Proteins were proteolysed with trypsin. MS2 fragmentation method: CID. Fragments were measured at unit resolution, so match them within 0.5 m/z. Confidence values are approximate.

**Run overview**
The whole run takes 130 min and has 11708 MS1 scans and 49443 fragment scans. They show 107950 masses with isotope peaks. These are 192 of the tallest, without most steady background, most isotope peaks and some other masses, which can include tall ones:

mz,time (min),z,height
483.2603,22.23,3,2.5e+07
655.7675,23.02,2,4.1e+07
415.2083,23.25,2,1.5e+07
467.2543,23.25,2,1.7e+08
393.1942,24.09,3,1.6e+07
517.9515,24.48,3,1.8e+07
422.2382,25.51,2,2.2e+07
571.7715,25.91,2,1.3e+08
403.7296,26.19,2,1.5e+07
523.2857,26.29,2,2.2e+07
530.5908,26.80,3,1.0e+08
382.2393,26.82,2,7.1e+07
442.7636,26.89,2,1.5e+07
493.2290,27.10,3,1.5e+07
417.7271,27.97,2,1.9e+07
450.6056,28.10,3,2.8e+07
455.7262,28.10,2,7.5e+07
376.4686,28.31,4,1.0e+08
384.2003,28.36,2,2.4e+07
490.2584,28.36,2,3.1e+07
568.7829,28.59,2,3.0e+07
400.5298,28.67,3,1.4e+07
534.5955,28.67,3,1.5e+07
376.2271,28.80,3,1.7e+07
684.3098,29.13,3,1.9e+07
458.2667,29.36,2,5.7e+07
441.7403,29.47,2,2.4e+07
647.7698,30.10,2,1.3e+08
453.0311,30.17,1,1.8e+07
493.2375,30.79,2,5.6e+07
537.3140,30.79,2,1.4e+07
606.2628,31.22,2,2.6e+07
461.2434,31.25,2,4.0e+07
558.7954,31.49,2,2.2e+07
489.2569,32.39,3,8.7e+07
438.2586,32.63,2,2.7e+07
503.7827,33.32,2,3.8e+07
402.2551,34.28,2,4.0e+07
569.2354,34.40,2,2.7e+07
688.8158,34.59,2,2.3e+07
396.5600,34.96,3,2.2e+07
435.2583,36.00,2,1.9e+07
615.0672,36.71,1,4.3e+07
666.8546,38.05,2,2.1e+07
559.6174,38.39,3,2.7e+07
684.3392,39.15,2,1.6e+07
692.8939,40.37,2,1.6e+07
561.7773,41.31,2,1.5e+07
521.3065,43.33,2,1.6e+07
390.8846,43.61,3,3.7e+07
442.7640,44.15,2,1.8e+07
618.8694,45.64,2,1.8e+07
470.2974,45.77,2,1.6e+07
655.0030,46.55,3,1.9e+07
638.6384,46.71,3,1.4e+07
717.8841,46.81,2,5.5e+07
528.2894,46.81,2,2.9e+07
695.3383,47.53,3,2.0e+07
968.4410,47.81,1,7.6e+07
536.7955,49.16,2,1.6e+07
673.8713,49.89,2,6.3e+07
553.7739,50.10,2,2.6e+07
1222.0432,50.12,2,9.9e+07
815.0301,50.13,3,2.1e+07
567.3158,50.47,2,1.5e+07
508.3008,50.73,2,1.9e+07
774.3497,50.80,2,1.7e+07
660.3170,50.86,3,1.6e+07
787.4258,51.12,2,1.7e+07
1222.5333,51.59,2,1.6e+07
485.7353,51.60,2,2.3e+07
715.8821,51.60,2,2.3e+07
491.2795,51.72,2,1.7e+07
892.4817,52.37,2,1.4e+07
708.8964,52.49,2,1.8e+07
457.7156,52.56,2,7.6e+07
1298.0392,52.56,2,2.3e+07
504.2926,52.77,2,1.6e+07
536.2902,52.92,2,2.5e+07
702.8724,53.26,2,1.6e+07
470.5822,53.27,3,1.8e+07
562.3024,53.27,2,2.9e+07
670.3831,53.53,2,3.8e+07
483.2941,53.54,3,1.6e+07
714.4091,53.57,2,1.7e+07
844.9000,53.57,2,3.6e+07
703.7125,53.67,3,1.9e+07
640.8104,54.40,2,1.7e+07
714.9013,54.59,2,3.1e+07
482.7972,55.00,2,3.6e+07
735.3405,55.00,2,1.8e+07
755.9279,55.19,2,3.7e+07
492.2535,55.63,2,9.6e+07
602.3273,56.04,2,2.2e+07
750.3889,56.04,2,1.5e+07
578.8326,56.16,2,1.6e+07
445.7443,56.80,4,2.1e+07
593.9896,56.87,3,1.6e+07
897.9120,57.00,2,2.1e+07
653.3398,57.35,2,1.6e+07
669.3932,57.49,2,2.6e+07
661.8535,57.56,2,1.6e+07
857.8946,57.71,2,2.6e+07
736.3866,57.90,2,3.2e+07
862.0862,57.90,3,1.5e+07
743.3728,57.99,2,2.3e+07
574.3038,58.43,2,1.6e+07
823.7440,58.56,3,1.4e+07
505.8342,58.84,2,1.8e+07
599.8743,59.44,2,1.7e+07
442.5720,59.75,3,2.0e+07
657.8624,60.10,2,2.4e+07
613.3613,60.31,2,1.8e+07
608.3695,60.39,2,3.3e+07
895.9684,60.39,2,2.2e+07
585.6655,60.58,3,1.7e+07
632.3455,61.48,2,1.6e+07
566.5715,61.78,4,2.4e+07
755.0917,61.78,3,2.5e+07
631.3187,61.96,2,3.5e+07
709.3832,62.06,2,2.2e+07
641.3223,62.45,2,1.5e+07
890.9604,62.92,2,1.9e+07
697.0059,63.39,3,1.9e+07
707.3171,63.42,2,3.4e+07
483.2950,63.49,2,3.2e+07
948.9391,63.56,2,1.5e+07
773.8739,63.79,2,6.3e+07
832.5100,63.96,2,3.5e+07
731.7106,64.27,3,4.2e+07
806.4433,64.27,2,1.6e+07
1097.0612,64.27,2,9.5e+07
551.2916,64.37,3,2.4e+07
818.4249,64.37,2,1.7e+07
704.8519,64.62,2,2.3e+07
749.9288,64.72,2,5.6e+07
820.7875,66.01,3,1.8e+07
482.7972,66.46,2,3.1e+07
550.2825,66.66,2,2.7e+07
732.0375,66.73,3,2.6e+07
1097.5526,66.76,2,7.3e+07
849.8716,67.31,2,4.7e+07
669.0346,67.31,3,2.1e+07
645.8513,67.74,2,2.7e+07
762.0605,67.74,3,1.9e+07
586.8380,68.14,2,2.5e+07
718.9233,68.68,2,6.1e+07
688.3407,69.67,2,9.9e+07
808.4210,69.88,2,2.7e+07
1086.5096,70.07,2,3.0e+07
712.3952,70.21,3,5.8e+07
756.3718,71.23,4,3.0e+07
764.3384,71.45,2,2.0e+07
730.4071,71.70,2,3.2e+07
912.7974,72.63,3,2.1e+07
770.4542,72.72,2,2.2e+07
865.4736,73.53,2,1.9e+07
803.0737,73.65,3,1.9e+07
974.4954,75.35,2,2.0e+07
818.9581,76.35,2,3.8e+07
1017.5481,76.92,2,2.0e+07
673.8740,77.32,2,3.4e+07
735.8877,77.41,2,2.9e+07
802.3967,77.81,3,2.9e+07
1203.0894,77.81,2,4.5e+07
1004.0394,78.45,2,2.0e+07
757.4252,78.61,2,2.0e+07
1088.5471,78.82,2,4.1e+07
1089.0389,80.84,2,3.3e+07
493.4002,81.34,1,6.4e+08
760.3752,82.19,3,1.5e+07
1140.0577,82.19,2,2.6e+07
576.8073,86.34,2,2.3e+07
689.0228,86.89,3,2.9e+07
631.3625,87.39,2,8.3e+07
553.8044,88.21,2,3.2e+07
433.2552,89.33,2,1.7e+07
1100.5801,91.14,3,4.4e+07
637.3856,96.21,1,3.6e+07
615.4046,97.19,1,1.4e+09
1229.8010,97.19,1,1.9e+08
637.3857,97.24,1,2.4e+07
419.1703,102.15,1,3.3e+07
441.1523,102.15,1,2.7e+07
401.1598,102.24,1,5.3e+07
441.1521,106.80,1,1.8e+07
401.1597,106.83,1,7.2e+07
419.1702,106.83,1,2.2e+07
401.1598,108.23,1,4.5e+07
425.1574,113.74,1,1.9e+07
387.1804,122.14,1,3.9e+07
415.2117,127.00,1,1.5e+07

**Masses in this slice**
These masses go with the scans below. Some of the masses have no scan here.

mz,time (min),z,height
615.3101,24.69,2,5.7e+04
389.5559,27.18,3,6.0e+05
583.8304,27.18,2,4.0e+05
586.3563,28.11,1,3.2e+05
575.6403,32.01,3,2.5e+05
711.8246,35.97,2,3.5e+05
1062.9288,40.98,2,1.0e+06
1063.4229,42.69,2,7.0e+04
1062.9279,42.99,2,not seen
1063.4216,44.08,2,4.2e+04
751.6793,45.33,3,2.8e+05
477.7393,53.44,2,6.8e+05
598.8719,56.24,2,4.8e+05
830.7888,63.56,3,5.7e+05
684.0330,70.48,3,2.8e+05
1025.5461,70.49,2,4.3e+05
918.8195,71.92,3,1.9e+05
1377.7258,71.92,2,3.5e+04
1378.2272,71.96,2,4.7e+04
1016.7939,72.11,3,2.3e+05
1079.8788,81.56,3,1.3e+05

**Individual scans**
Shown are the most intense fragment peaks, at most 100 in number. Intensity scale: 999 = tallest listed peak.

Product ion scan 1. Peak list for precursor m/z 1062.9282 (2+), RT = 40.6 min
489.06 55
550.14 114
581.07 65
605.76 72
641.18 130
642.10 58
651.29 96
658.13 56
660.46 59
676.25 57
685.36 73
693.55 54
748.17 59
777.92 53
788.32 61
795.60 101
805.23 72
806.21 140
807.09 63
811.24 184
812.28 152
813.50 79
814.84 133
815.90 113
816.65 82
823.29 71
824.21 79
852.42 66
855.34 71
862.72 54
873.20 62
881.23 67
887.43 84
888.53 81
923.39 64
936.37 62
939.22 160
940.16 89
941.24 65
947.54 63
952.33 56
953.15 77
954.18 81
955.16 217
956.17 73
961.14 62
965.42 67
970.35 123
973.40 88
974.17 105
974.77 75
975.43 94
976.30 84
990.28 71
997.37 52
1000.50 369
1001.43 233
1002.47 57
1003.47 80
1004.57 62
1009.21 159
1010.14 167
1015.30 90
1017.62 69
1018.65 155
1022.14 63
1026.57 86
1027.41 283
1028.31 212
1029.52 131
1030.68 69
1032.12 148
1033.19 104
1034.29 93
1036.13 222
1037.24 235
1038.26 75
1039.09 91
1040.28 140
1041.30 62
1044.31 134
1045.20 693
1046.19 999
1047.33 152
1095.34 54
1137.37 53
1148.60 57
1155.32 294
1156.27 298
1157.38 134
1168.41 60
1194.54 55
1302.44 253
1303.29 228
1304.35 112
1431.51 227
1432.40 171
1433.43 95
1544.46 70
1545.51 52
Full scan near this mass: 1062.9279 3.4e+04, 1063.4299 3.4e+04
Fragment assignments:
y4: 550.14
y5: 651.29
y6: 811.24
y7: 939.22
y9: 1155.32
y10: 1302.44
y11: 1431.51
b5: 581.07
b7: 823.29
b8: 970.35
y9-H2O: 1137.37
b6-H2O: 676.25
b7-H2O: 805.23
b7-NH3: 806.21
b8-H2O: 952.33
b9-NH3: 1040.28
b10-H2O: 1168.41
b7-NH3 13C: 807.09
y7 13C: 940.16
b9-NH3 13C: 1041.30
y10 13C: 1303.29
y11 13C: 1432.40
Putative peptide: SEYNSLEFSEQC(+57.02)TNC(+57.02)EK, probability 0.99

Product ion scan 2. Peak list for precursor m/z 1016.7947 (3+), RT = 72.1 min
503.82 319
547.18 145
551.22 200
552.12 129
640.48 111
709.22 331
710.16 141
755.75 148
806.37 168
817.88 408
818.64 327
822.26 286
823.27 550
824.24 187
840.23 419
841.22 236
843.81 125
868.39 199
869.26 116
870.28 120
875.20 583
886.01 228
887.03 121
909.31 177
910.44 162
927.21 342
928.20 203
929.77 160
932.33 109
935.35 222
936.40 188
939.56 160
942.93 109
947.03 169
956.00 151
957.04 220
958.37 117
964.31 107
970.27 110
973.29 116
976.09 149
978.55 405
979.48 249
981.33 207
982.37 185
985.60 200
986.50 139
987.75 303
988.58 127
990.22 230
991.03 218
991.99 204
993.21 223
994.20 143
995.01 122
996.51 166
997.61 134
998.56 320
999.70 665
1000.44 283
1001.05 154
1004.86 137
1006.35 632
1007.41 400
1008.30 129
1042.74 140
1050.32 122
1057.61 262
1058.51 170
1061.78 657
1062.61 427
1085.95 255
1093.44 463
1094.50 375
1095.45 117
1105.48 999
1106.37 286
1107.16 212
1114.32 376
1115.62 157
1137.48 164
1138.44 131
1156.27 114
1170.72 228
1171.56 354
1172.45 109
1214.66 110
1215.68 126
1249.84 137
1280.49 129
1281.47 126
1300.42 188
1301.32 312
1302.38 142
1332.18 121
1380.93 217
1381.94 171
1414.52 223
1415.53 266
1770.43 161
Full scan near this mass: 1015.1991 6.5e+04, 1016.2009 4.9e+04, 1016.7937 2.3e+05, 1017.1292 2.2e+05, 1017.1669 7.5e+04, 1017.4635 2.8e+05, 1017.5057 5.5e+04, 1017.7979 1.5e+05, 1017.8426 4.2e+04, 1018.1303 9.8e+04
Fragment assignments:
y5: 551.22
y8: 822.26
y9: 909.31
y10: 1006.35
y10²⁺: 503.82
y11: 1093.44
y11²⁺: 547.18
y15²⁺: 817.88
y16²⁺: 875.20
y20²⁺: 1105.48
b8: 840.23
b9: 927.21
b11: 1137.48
b12: 1300.42
b17²⁺: 978.55
b20²⁺: 1114.32
b13 or y26²⁺: 1414.52
b8 13C: 841.22
b9 13C: 928.20
y10 13C: 1007.41
y11 13C: 1094.50
b11 13C: 1138.44
Putative peptide: YGANVDGYSPIYNPEEWSPSGDVYVGGR, probability 0.90

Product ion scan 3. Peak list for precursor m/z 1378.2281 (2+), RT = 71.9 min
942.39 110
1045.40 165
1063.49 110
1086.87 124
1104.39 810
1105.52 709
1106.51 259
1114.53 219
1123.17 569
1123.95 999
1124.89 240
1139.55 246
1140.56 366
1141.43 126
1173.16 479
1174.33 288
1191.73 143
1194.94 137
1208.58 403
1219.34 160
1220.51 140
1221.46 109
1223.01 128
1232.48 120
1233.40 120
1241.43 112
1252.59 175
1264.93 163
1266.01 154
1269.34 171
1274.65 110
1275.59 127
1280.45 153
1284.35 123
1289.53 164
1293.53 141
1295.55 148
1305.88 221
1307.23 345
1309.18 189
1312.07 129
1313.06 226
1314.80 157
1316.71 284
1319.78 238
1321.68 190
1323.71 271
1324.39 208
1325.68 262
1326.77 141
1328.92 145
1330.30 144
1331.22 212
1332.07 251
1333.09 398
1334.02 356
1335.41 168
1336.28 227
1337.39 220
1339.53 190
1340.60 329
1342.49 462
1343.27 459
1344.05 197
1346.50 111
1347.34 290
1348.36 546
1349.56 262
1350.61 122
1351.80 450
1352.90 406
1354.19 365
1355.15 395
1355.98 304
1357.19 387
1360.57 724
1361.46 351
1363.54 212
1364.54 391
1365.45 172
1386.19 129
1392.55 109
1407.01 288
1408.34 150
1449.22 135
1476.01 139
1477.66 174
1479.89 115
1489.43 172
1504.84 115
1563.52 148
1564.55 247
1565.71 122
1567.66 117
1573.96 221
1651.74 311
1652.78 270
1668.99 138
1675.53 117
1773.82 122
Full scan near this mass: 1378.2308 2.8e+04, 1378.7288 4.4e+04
Fragment assignments:
y13: 1364.54
y14: 1477.66
y15: 1564.55
y22²⁺: 1173.16
y23²⁺: 1208.58
b10: 1063.49
b11: 1191.73
y13 13C: 1365.45
y15 13C: 1565.71
Putative peptide: LIIAVPNDNLQSIGSDPSAATQ(+0.98)FVQR, probability 0.30 / LIIAVPNDNLQSIGSDPSAATQFVQ(+0.98)R, probability 0.20 / LIIAVPNDNLQSIGSDPSAATQFVQR selected as M+1, probability 0.05 / anything else, probability 0.45
Either deamidation, or the instrument picked a heavier isotope.

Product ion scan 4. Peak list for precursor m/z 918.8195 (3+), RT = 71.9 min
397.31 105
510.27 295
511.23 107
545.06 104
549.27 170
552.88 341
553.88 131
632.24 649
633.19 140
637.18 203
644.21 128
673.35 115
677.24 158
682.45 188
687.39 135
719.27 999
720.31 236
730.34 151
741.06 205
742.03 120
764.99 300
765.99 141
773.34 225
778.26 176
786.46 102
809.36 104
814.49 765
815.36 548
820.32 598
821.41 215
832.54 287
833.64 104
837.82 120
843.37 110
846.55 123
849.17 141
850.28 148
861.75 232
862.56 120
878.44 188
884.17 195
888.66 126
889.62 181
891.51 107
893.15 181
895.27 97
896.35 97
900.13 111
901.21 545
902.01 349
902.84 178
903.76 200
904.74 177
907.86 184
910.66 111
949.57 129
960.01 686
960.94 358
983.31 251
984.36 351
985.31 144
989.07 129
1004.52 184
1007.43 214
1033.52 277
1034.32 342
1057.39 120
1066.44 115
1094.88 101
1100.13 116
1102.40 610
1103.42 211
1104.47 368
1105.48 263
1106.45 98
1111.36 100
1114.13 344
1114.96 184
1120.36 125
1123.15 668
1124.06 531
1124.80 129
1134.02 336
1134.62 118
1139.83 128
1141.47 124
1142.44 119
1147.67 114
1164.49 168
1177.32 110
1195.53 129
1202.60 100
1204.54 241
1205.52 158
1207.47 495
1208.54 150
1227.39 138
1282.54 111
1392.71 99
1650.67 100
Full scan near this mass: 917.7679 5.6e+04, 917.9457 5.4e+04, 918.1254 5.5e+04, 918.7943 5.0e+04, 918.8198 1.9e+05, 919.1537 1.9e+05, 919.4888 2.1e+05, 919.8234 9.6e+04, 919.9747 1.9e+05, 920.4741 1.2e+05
Fragment assignments:
y4: 549.27
y5: 677.24
y6: 778.26
y9: 1007.43
y10: 1104.47
y10²⁺: 552.88
y13²⁺: 682.45
y16²⁺: 846.55
y18²⁺: 960.01
y21²⁺: 1123.15
b5: 510.27
b20²⁺: 989.07
b23²⁺: 1177.32
y11-NH3: 1202.60
b5 13C: 511.23
y10 13C: 1105.48
Putative peptide: LIIAVPNDNLQSIGSDPSAATQFVQR, probability 0.90

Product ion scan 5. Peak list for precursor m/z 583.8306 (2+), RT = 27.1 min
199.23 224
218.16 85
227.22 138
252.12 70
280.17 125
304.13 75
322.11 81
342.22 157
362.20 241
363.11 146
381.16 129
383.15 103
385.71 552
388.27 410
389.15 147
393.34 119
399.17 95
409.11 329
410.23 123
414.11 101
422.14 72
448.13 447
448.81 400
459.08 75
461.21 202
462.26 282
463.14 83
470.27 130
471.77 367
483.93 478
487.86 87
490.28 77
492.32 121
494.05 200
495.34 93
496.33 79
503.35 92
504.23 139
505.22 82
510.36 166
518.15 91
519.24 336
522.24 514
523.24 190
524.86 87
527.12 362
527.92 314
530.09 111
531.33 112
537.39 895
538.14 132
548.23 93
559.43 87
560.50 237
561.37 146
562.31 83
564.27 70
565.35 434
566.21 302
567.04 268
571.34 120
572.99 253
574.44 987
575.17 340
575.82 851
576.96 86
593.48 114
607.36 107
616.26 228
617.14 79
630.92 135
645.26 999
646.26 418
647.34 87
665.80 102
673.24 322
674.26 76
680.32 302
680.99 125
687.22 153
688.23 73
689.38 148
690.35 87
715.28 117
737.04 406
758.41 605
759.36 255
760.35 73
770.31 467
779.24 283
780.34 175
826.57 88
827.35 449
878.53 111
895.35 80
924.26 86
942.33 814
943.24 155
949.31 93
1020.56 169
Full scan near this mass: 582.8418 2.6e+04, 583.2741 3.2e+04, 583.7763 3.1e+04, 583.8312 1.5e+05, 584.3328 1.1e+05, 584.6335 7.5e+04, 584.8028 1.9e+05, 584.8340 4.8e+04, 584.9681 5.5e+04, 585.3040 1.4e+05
Fragment assignments:
y2: 218.16
y4: 388.27
y5: 503.35
y6: 574.44
y7: 645.26
y8: 758.41
y9: 895.35
y9²⁺: 448.13
y10²⁺: 483.93
b4: 409.11
b5: 522.24
b6: 593.48
b8: 779.24
b9: 878.53
b11: 1020.56
b5-H2O: 504.23
a4: 381.16
precursor-H2O²⁺: 575.17
y4 13C: 389.15
b4 13C: 410.23
b5 13C: 523.24
y7 13C: 646.26
y8 13C: 759.36
b8 13C: 780.34
Putative peptide: ISAHIAADVAAK, probability 0.99

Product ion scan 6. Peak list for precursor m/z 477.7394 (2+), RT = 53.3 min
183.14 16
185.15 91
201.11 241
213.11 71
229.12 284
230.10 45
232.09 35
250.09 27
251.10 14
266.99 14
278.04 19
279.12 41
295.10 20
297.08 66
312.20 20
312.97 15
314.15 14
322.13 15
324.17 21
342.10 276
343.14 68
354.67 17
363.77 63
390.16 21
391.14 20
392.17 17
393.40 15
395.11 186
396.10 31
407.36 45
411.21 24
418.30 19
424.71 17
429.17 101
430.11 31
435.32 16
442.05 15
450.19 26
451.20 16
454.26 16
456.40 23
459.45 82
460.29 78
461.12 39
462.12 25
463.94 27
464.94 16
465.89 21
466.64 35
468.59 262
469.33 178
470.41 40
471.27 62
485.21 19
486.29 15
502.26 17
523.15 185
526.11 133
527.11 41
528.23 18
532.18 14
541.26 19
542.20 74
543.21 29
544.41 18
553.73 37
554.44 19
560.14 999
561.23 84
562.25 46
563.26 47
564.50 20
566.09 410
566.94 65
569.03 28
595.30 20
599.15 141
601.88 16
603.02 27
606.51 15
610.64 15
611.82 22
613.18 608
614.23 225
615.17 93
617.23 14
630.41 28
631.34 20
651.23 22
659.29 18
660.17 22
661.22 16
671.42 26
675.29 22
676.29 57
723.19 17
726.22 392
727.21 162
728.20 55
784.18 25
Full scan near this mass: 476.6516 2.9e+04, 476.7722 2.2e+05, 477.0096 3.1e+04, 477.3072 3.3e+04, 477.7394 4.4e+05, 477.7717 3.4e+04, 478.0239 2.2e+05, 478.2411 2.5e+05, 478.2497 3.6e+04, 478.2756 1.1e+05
Fragment assignments:
y2: 232.09
y3: 395.11
y4: 526.11
y5: 613.18
y6: 726.22
b2: 229.12
b3: 342.10
b4: 429.17
b5: 560.14
b3-H2O: 324.17
b5-H2O: 542.20
a2: 201.11
precursor-H2O²⁺: 468.59
y3 13C: 396.10
b4 13C: 430.11
y4 13C: 527.11
b5-H2O 13C: 543.21
b5 13C: 561.23
y5 13C: 614.23
y6 13C: 727.21
Putative peptide: DLLSMYGR, probability 0.98

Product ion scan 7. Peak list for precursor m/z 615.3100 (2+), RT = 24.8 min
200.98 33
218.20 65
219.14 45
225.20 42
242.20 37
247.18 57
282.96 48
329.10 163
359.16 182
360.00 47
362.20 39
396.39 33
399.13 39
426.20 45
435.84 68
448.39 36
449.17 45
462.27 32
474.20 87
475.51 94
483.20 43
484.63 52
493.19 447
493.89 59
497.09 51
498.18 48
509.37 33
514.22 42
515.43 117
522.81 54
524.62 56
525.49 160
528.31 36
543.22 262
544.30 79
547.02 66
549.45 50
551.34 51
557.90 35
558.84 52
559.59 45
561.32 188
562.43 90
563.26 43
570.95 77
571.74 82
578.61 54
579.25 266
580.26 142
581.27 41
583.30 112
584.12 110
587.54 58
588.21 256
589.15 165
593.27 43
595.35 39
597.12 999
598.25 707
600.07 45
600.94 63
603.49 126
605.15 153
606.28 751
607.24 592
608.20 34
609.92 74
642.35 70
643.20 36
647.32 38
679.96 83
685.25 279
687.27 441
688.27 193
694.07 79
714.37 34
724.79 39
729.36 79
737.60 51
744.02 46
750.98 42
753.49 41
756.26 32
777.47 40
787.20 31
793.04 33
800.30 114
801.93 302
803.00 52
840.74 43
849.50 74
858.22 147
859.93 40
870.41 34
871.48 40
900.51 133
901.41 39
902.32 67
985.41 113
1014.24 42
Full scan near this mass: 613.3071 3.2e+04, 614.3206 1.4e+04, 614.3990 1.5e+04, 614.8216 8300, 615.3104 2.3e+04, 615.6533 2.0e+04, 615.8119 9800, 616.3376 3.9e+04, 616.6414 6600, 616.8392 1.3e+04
Fragment assignments:
y3: 359.16
y4: 474.20
y5: 588.21
y6: 687.27
y7: 800.30
y9²⁺: 515.43
b2: 200.98
b3: 329.10
b5: 543.22
b6: 642.35
b7: 756.26
precursor-H2O²⁺: 606.28
y3 13C: 360.00
b5 13C: 544.30
b6 13C: 643.20
y6 13C: 688.27
Putative peptide: AEQTLVNDPSR, probability 0.99

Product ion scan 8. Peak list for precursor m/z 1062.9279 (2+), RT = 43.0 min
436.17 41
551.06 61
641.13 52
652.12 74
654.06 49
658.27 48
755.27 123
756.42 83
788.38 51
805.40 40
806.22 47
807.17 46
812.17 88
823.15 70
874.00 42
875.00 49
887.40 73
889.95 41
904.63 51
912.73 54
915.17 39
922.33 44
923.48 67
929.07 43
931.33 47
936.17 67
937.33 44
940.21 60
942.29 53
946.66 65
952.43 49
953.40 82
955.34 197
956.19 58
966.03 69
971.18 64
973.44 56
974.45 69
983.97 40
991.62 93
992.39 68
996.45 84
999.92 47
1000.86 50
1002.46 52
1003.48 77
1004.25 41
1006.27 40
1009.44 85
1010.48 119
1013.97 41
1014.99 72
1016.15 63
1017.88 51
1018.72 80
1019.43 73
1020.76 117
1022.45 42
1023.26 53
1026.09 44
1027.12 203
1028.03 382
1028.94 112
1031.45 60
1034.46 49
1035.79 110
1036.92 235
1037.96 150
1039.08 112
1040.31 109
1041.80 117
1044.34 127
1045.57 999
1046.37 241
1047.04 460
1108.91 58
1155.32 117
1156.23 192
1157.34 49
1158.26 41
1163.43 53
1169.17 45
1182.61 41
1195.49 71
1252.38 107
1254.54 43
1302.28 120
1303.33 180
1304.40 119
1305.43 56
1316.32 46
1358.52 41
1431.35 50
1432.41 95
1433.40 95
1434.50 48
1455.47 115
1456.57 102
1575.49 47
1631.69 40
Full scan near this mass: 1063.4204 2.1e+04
Fragment assignments:
y3: 436.17
y9: 1155.32
y10: 1302.28
y13: 1631.69
y15²⁺: 955.34
b13: 1575.49
y7-NH3: 922.33
y16-H2O²⁺: 1010.48
b7-H2O: 805.40
b7-NH3: 806.22
b8-H2O: 952.43
b8-NH3: 953.40
Putative peptide: SEYNSLEFSEQC(+57.02)TNC(+57.02)EK, probability 0.90

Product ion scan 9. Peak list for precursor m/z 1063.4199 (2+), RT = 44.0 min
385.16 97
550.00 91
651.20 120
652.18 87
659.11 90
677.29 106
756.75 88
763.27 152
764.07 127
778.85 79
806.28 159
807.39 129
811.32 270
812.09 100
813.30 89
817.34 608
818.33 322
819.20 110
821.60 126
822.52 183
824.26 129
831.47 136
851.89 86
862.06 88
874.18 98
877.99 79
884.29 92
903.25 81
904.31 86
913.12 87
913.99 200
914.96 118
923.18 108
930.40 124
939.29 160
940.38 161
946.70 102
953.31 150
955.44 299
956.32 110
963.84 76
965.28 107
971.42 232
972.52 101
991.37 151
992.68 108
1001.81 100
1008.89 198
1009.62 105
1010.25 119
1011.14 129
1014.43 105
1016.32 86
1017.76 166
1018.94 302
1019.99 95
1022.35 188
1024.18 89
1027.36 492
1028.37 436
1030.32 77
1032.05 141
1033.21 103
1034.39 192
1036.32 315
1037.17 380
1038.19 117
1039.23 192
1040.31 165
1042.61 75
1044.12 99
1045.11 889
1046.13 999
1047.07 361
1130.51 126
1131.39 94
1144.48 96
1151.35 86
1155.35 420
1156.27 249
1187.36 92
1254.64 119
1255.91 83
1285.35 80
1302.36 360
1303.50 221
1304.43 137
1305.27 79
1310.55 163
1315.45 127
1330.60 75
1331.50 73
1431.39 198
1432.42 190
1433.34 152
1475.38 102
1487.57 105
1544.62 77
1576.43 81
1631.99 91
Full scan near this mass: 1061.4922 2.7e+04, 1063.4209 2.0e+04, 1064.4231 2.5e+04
Against scan 1, the neutral mass is about 0.98 Da heavier. Shared peaks include scan 1's y4, y5, y6, y7, y9, y10 and y11.
Fragment assignments:
y4: 550.00
y5: 651.20
y6: 811.32
y7: 939.29
y9: 1155.35
y10: 1302.36
y11: 1431.39
y12: 1544.62
y15²⁺: 955.44
b7: 824.26
b8: 971.42
b10: 1187.36
b11: 1315.45
b12: 1475.38
b13: 1576.43
y10-NH3: 1285.35
b6-H2O: 677.29
b7-H2O: 806.28
b8-H2O: 953.31
a9: 1030.32
b8 13C: 972.52
y9 13C: 1156.27
y10 13C: 1303.50
y11 13C: 1432.42
Putative peptide: SEYN(+0.98)SLEFSEQC(+57.02)TNC(+57.02)EK, probability 0.95

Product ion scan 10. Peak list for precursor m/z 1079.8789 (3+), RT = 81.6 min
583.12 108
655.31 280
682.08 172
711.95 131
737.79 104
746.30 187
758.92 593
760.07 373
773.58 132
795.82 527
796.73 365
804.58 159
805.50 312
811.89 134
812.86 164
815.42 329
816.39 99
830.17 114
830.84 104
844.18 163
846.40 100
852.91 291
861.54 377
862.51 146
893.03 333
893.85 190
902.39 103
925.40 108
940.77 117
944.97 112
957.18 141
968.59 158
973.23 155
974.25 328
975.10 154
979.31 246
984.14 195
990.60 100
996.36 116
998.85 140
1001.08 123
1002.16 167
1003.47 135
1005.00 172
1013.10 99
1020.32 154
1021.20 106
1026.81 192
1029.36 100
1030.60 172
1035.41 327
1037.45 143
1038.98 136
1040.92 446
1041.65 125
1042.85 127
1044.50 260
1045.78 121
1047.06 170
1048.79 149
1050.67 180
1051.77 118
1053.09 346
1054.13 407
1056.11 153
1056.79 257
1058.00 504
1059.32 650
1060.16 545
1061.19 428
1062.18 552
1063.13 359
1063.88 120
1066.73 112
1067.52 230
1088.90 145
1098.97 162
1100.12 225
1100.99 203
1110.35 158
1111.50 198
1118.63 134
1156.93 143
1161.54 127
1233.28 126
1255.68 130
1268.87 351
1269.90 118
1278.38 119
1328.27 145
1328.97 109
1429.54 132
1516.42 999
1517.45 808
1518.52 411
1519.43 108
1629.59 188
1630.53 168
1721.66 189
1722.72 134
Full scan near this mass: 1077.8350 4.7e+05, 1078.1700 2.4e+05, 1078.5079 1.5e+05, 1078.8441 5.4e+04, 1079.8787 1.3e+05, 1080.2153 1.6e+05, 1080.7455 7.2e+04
Fragment assignments:
y5: 583.12
y9: 1044.50
y13: 1516.42
y13²⁺: 758.92
y14: 1629.59
y14²⁺: 815.42
b12²⁺: 655.31
b13²⁺: 711.95
b16²⁺: 861.54
b24²⁺: 1328.27
b26²⁺: 1429.54
y13 13C: 1517.45
y14 13C: 1630.53
Putative peptide: VNVTEKPLEALDLSVLPMDESQFVDSAYK, probability 0.90

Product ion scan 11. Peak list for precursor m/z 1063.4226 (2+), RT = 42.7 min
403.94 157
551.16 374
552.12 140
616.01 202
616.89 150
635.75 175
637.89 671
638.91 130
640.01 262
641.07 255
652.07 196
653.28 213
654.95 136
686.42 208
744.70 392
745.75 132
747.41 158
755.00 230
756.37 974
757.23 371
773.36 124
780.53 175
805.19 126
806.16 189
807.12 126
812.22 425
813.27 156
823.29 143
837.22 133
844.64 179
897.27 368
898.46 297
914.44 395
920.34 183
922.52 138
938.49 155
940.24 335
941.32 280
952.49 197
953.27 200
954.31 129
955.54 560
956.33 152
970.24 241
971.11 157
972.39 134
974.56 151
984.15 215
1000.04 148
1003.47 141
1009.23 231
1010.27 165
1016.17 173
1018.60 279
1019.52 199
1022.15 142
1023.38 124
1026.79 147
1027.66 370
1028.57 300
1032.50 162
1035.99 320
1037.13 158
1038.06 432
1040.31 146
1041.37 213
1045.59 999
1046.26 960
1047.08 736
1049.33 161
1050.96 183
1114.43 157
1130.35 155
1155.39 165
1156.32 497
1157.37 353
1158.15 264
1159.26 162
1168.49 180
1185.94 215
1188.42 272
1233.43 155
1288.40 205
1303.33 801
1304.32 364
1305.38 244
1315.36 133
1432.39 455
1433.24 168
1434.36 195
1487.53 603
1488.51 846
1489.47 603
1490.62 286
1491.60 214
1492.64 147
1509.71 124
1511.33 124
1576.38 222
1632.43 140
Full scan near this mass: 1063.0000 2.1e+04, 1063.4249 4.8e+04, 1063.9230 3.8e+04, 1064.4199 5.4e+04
Fragment assignments:
y4: 551.16
y5: 652.07
y6: 812.22
y7: 940.24
y9: 1156.32
y10: 1303.33
y11: 1432.39
y12²⁺: 773.36
y13: 1632.43
y15²⁺: 955.54
b7: 823.29
b8: 970.24
b7-H2O: 805.19
b7-NH3: 806.16
b8-NH3: 953.27
b9-NH3: 1040.31
y4 13C: 552.12
b7-NH3 13C: 807.12
y6 13C: 813.27
b8-NH3 13C: 954.31
b8 13C: 971.11
y9 13C: 1157.37
y10 13C: 1304.32
y11 13C: 1433.24
Putative peptide: SEYNSLEFSEQC(+57.02)TN(+0.98)C(+57.02)EK, probability 0.90

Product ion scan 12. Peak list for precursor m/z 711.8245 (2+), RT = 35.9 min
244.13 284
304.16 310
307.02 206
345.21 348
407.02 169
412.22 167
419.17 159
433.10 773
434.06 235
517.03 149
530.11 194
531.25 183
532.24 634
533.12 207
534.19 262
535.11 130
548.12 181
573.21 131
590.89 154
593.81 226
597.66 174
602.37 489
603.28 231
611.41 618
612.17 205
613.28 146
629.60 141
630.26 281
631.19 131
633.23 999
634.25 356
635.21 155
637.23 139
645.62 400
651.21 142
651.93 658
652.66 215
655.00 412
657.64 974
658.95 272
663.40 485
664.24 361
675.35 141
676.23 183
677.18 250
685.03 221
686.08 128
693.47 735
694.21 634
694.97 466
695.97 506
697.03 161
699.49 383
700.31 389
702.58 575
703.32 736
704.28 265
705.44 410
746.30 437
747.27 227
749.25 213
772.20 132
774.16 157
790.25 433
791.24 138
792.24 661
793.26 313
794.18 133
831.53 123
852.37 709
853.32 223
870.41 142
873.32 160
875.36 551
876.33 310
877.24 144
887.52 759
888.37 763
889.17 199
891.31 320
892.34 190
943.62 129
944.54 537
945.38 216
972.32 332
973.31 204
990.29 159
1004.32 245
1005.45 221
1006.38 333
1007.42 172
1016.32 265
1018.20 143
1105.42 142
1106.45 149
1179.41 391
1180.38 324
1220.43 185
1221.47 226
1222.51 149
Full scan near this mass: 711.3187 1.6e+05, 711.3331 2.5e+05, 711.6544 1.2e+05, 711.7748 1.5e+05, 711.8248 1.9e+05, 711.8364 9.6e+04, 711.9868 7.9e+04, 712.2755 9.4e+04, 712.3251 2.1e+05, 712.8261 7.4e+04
Fragment assignments:
y2: 304.16
y3: 433.10
y4: 532.24
y5: 633.23
y6: 746.30
y7: 875.36
y8: 1004.32
b4: 419.17
b5: 548.12
b6: 677.18
b7: 790.25
b8: 891.31
b9: 990.29
b5-H2O: 530.11
b7-H2O: 772.20
b8-H2O: 873.32
b9-H2O: 972.32
precursor-H2O²⁺: 702.58
y3 13C: 434.06
y4 13C: 533.12
y5 13C: 634.25
y6 13C: 747.27
b7 13C: 791.24
y7 13C: 876.33
b8 13C: 892.34
b9-H2O 13C: 973.31
Putative peptide: MTDAEELTVEER, probability 0.99

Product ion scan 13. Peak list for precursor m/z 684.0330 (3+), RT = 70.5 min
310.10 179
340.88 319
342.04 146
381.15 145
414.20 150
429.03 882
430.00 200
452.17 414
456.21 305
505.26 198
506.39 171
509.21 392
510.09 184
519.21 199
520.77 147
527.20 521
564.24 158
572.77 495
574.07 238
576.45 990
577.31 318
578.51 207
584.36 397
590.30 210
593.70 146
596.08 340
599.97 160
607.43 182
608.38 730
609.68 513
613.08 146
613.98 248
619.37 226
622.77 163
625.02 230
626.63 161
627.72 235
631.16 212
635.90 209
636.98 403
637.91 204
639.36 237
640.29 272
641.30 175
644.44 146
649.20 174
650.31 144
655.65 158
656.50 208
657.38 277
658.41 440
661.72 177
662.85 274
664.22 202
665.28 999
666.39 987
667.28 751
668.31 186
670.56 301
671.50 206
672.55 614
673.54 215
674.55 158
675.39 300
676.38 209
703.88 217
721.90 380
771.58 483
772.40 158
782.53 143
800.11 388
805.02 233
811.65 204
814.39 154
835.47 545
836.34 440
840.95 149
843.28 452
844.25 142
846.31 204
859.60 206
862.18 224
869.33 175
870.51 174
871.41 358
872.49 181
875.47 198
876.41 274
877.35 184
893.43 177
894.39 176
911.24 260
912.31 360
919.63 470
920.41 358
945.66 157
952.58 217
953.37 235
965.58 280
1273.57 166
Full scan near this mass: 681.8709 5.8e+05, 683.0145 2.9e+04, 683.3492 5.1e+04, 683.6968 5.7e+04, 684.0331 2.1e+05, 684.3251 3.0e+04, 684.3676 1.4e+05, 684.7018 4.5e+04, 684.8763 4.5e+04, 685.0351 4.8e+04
Fragment assignments:
y2: 310.10
y3: 381.15
y4: 452.17
y5: 509.21
y7: 665.28
y11²⁺: 527.20
y17²⁺: 811.65
y19²⁺: 919.63
b4: 429.03
b6: 639.36
b8: 869.33
b11²⁺: 572.77
b13²⁺: 636.98
b15²⁺: 721.90
b16²⁺: 771.58
b17²⁺: 800.11
b19²⁺: 871.41
b20²⁺: 952.58
y6-H2O: 590.30
y6 or b12²⁺: 608.38
y9 or b18²⁺: 835.47
y18²⁺ or b19-H2O²⁺: 862.18
b4 13C: 430.00
Putative peptide: VIDTPITEAGFAGIGVGAAYK, probability 0.99

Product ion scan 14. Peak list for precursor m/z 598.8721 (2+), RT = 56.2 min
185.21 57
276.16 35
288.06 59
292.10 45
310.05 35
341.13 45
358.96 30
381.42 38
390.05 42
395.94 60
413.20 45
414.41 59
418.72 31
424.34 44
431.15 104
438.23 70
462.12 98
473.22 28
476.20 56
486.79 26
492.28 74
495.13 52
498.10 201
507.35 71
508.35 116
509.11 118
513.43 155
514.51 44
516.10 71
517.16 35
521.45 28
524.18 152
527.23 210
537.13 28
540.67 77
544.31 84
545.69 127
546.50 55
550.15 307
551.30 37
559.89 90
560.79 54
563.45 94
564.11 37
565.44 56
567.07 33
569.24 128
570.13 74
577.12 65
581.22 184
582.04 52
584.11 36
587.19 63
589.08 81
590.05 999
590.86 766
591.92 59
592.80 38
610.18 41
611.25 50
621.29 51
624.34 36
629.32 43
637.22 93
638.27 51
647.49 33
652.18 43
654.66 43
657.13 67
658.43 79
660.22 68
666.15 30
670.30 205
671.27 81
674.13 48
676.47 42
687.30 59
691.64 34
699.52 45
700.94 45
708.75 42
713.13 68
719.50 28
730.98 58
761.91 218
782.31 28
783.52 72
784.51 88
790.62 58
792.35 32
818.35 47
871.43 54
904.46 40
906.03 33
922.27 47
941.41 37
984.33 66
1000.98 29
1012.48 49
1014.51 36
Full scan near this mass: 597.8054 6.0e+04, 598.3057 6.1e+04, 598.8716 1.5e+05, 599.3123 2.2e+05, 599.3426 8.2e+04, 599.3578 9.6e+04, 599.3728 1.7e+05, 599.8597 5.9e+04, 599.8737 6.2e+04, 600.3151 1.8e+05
Fragment assignments:
y2: 288.06
y5: 569.24
y6: 670.30
y9: 941.41
y10: 1012.48
y11²⁺: 563.45
b6: 527.23
b6-H2O: 509.11
b7-H2O: 610.18
precursor-H2O²⁺: 590.05
y6 13C: 671.27
Putative peptide: ALAGTLTPAILR, probability 0.99

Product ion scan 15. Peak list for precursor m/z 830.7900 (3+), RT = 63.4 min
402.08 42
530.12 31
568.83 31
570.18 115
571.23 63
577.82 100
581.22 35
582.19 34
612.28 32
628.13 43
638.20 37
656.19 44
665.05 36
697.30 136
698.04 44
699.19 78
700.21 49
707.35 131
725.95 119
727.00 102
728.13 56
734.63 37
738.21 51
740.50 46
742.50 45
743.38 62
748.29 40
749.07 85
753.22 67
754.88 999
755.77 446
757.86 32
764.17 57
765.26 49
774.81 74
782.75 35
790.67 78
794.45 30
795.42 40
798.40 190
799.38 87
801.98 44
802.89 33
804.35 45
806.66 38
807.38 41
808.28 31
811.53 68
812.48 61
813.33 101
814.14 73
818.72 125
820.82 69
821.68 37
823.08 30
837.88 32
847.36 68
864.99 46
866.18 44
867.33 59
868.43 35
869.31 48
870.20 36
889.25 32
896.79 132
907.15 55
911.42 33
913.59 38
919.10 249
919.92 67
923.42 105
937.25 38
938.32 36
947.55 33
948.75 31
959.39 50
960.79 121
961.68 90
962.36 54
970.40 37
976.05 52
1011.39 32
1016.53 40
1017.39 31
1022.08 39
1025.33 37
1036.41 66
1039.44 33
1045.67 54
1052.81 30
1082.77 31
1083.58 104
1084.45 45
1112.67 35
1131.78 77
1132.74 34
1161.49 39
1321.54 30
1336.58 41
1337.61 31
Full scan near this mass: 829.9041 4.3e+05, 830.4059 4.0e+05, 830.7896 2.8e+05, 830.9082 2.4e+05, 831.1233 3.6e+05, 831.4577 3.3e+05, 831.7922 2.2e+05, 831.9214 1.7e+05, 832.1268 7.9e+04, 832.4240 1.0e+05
Fragment assignments:
y6: 570.18
y7: 699.19
y8: 798.40
y9: 869.31
y10: 970.40
y12²⁺: 577.82
y21²⁺: 1083.58
y22³⁺: 754.88
b8: 911.42
b17²⁺: 896.79
b18²⁺ or y19-H2O²⁺: 960.79
y8 13C: 799.38
Putative peptide: DLPPELVFKPVTPSTAVEPSPAAK, probability 0.99

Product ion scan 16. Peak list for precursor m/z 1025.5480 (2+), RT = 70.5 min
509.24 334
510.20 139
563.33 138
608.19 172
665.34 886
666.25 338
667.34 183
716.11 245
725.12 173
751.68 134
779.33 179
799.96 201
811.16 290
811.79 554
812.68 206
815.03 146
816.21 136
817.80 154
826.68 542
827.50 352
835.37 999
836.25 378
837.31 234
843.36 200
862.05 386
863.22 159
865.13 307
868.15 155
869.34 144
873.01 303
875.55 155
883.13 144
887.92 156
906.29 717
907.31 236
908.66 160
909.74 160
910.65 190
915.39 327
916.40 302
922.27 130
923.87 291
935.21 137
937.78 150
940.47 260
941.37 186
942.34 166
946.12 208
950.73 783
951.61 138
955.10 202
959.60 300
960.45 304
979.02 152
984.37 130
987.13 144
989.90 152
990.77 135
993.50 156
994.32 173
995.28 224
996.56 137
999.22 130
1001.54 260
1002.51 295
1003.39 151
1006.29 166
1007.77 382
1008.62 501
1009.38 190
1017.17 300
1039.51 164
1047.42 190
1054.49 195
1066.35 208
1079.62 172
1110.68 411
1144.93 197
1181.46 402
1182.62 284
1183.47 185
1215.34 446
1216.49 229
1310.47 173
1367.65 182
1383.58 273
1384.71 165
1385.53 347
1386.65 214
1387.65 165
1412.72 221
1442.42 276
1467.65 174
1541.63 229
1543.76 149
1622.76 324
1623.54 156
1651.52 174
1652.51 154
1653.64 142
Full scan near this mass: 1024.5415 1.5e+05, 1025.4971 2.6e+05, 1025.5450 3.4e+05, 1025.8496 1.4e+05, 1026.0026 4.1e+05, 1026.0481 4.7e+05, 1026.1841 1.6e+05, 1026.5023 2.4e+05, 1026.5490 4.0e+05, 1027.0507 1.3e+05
The same neutral mass as scan 13, at another charge and at about the same time. The peaks in common include that scan's y5, y7 and y17²⁺.
Fragment assignments:
y5: 509.24
y6: 608.19
y7: 665.34
y9: 835.37
y10: 906.29
y12: 1110.68
y13: 1181.46
y14: 1310.47
y17²⁺: 811.79
y18²⁺: 862.05
b9: 940.47
b12: 1215.34
b14: 1385.53
b16: 1541.63
b9-H2O: 922.27
b14-H2O: 1367.65
y5 13C: 510.20
y7 13C: 666.25
y9 13C: 836.25
y10 13C: 907.31
b9 13C: 941.37
y13 13C: 1182.62
b12 13C: 1216.49
b14 13C: 1386.65
Putative peptide: VIDTPITEAGFAGIGVGAAYK, probability 0.99

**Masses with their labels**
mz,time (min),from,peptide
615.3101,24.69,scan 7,AEQTLVNDPSR
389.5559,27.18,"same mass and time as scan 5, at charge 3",ISAHIAADVAAK
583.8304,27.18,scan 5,ISAHIAADVAAK
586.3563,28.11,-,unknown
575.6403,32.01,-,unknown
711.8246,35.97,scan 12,MTDAEELTVEER
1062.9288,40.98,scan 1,SEYNSLEFSEQC(+57.02)TNC(+57.02)EK
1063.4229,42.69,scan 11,SEYNSLEFSEQC(+57.02)TN(+0.98)C(+57.02)EK
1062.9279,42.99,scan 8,SEYNSLEFSEQC(+57.02)TNC(+57.02)EK
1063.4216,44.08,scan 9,SEYN(+0.98)SLEFSEQC(+57.02)TNC(+57.02)EK
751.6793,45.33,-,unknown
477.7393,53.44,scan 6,DLLSMYGR
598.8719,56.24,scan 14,ALAGTLTPAILR
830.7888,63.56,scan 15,DLPPELVFKPVTPSTAVEPSPAAK
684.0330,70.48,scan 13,VIDTPITEAGFAGIGVGAAYK
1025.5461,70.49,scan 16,VIDTPITEAGFAGIGVGAAYK
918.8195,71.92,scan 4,LIIAVPNDNLQSIGSDPSAATQFVQR
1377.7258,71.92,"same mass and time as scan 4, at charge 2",LIIAVPNDNLQSIGSDPSAATQFVQR
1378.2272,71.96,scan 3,LIIAVPNDNLQSIGSDPSAATQ(+0.98)FVQR (only a guess)
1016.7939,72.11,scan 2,YGANVDGYSPIYNPEEWSPSGDVYVGGR
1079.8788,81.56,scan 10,VNVTEKPLEALDLSVLPMDESQFVDSAYK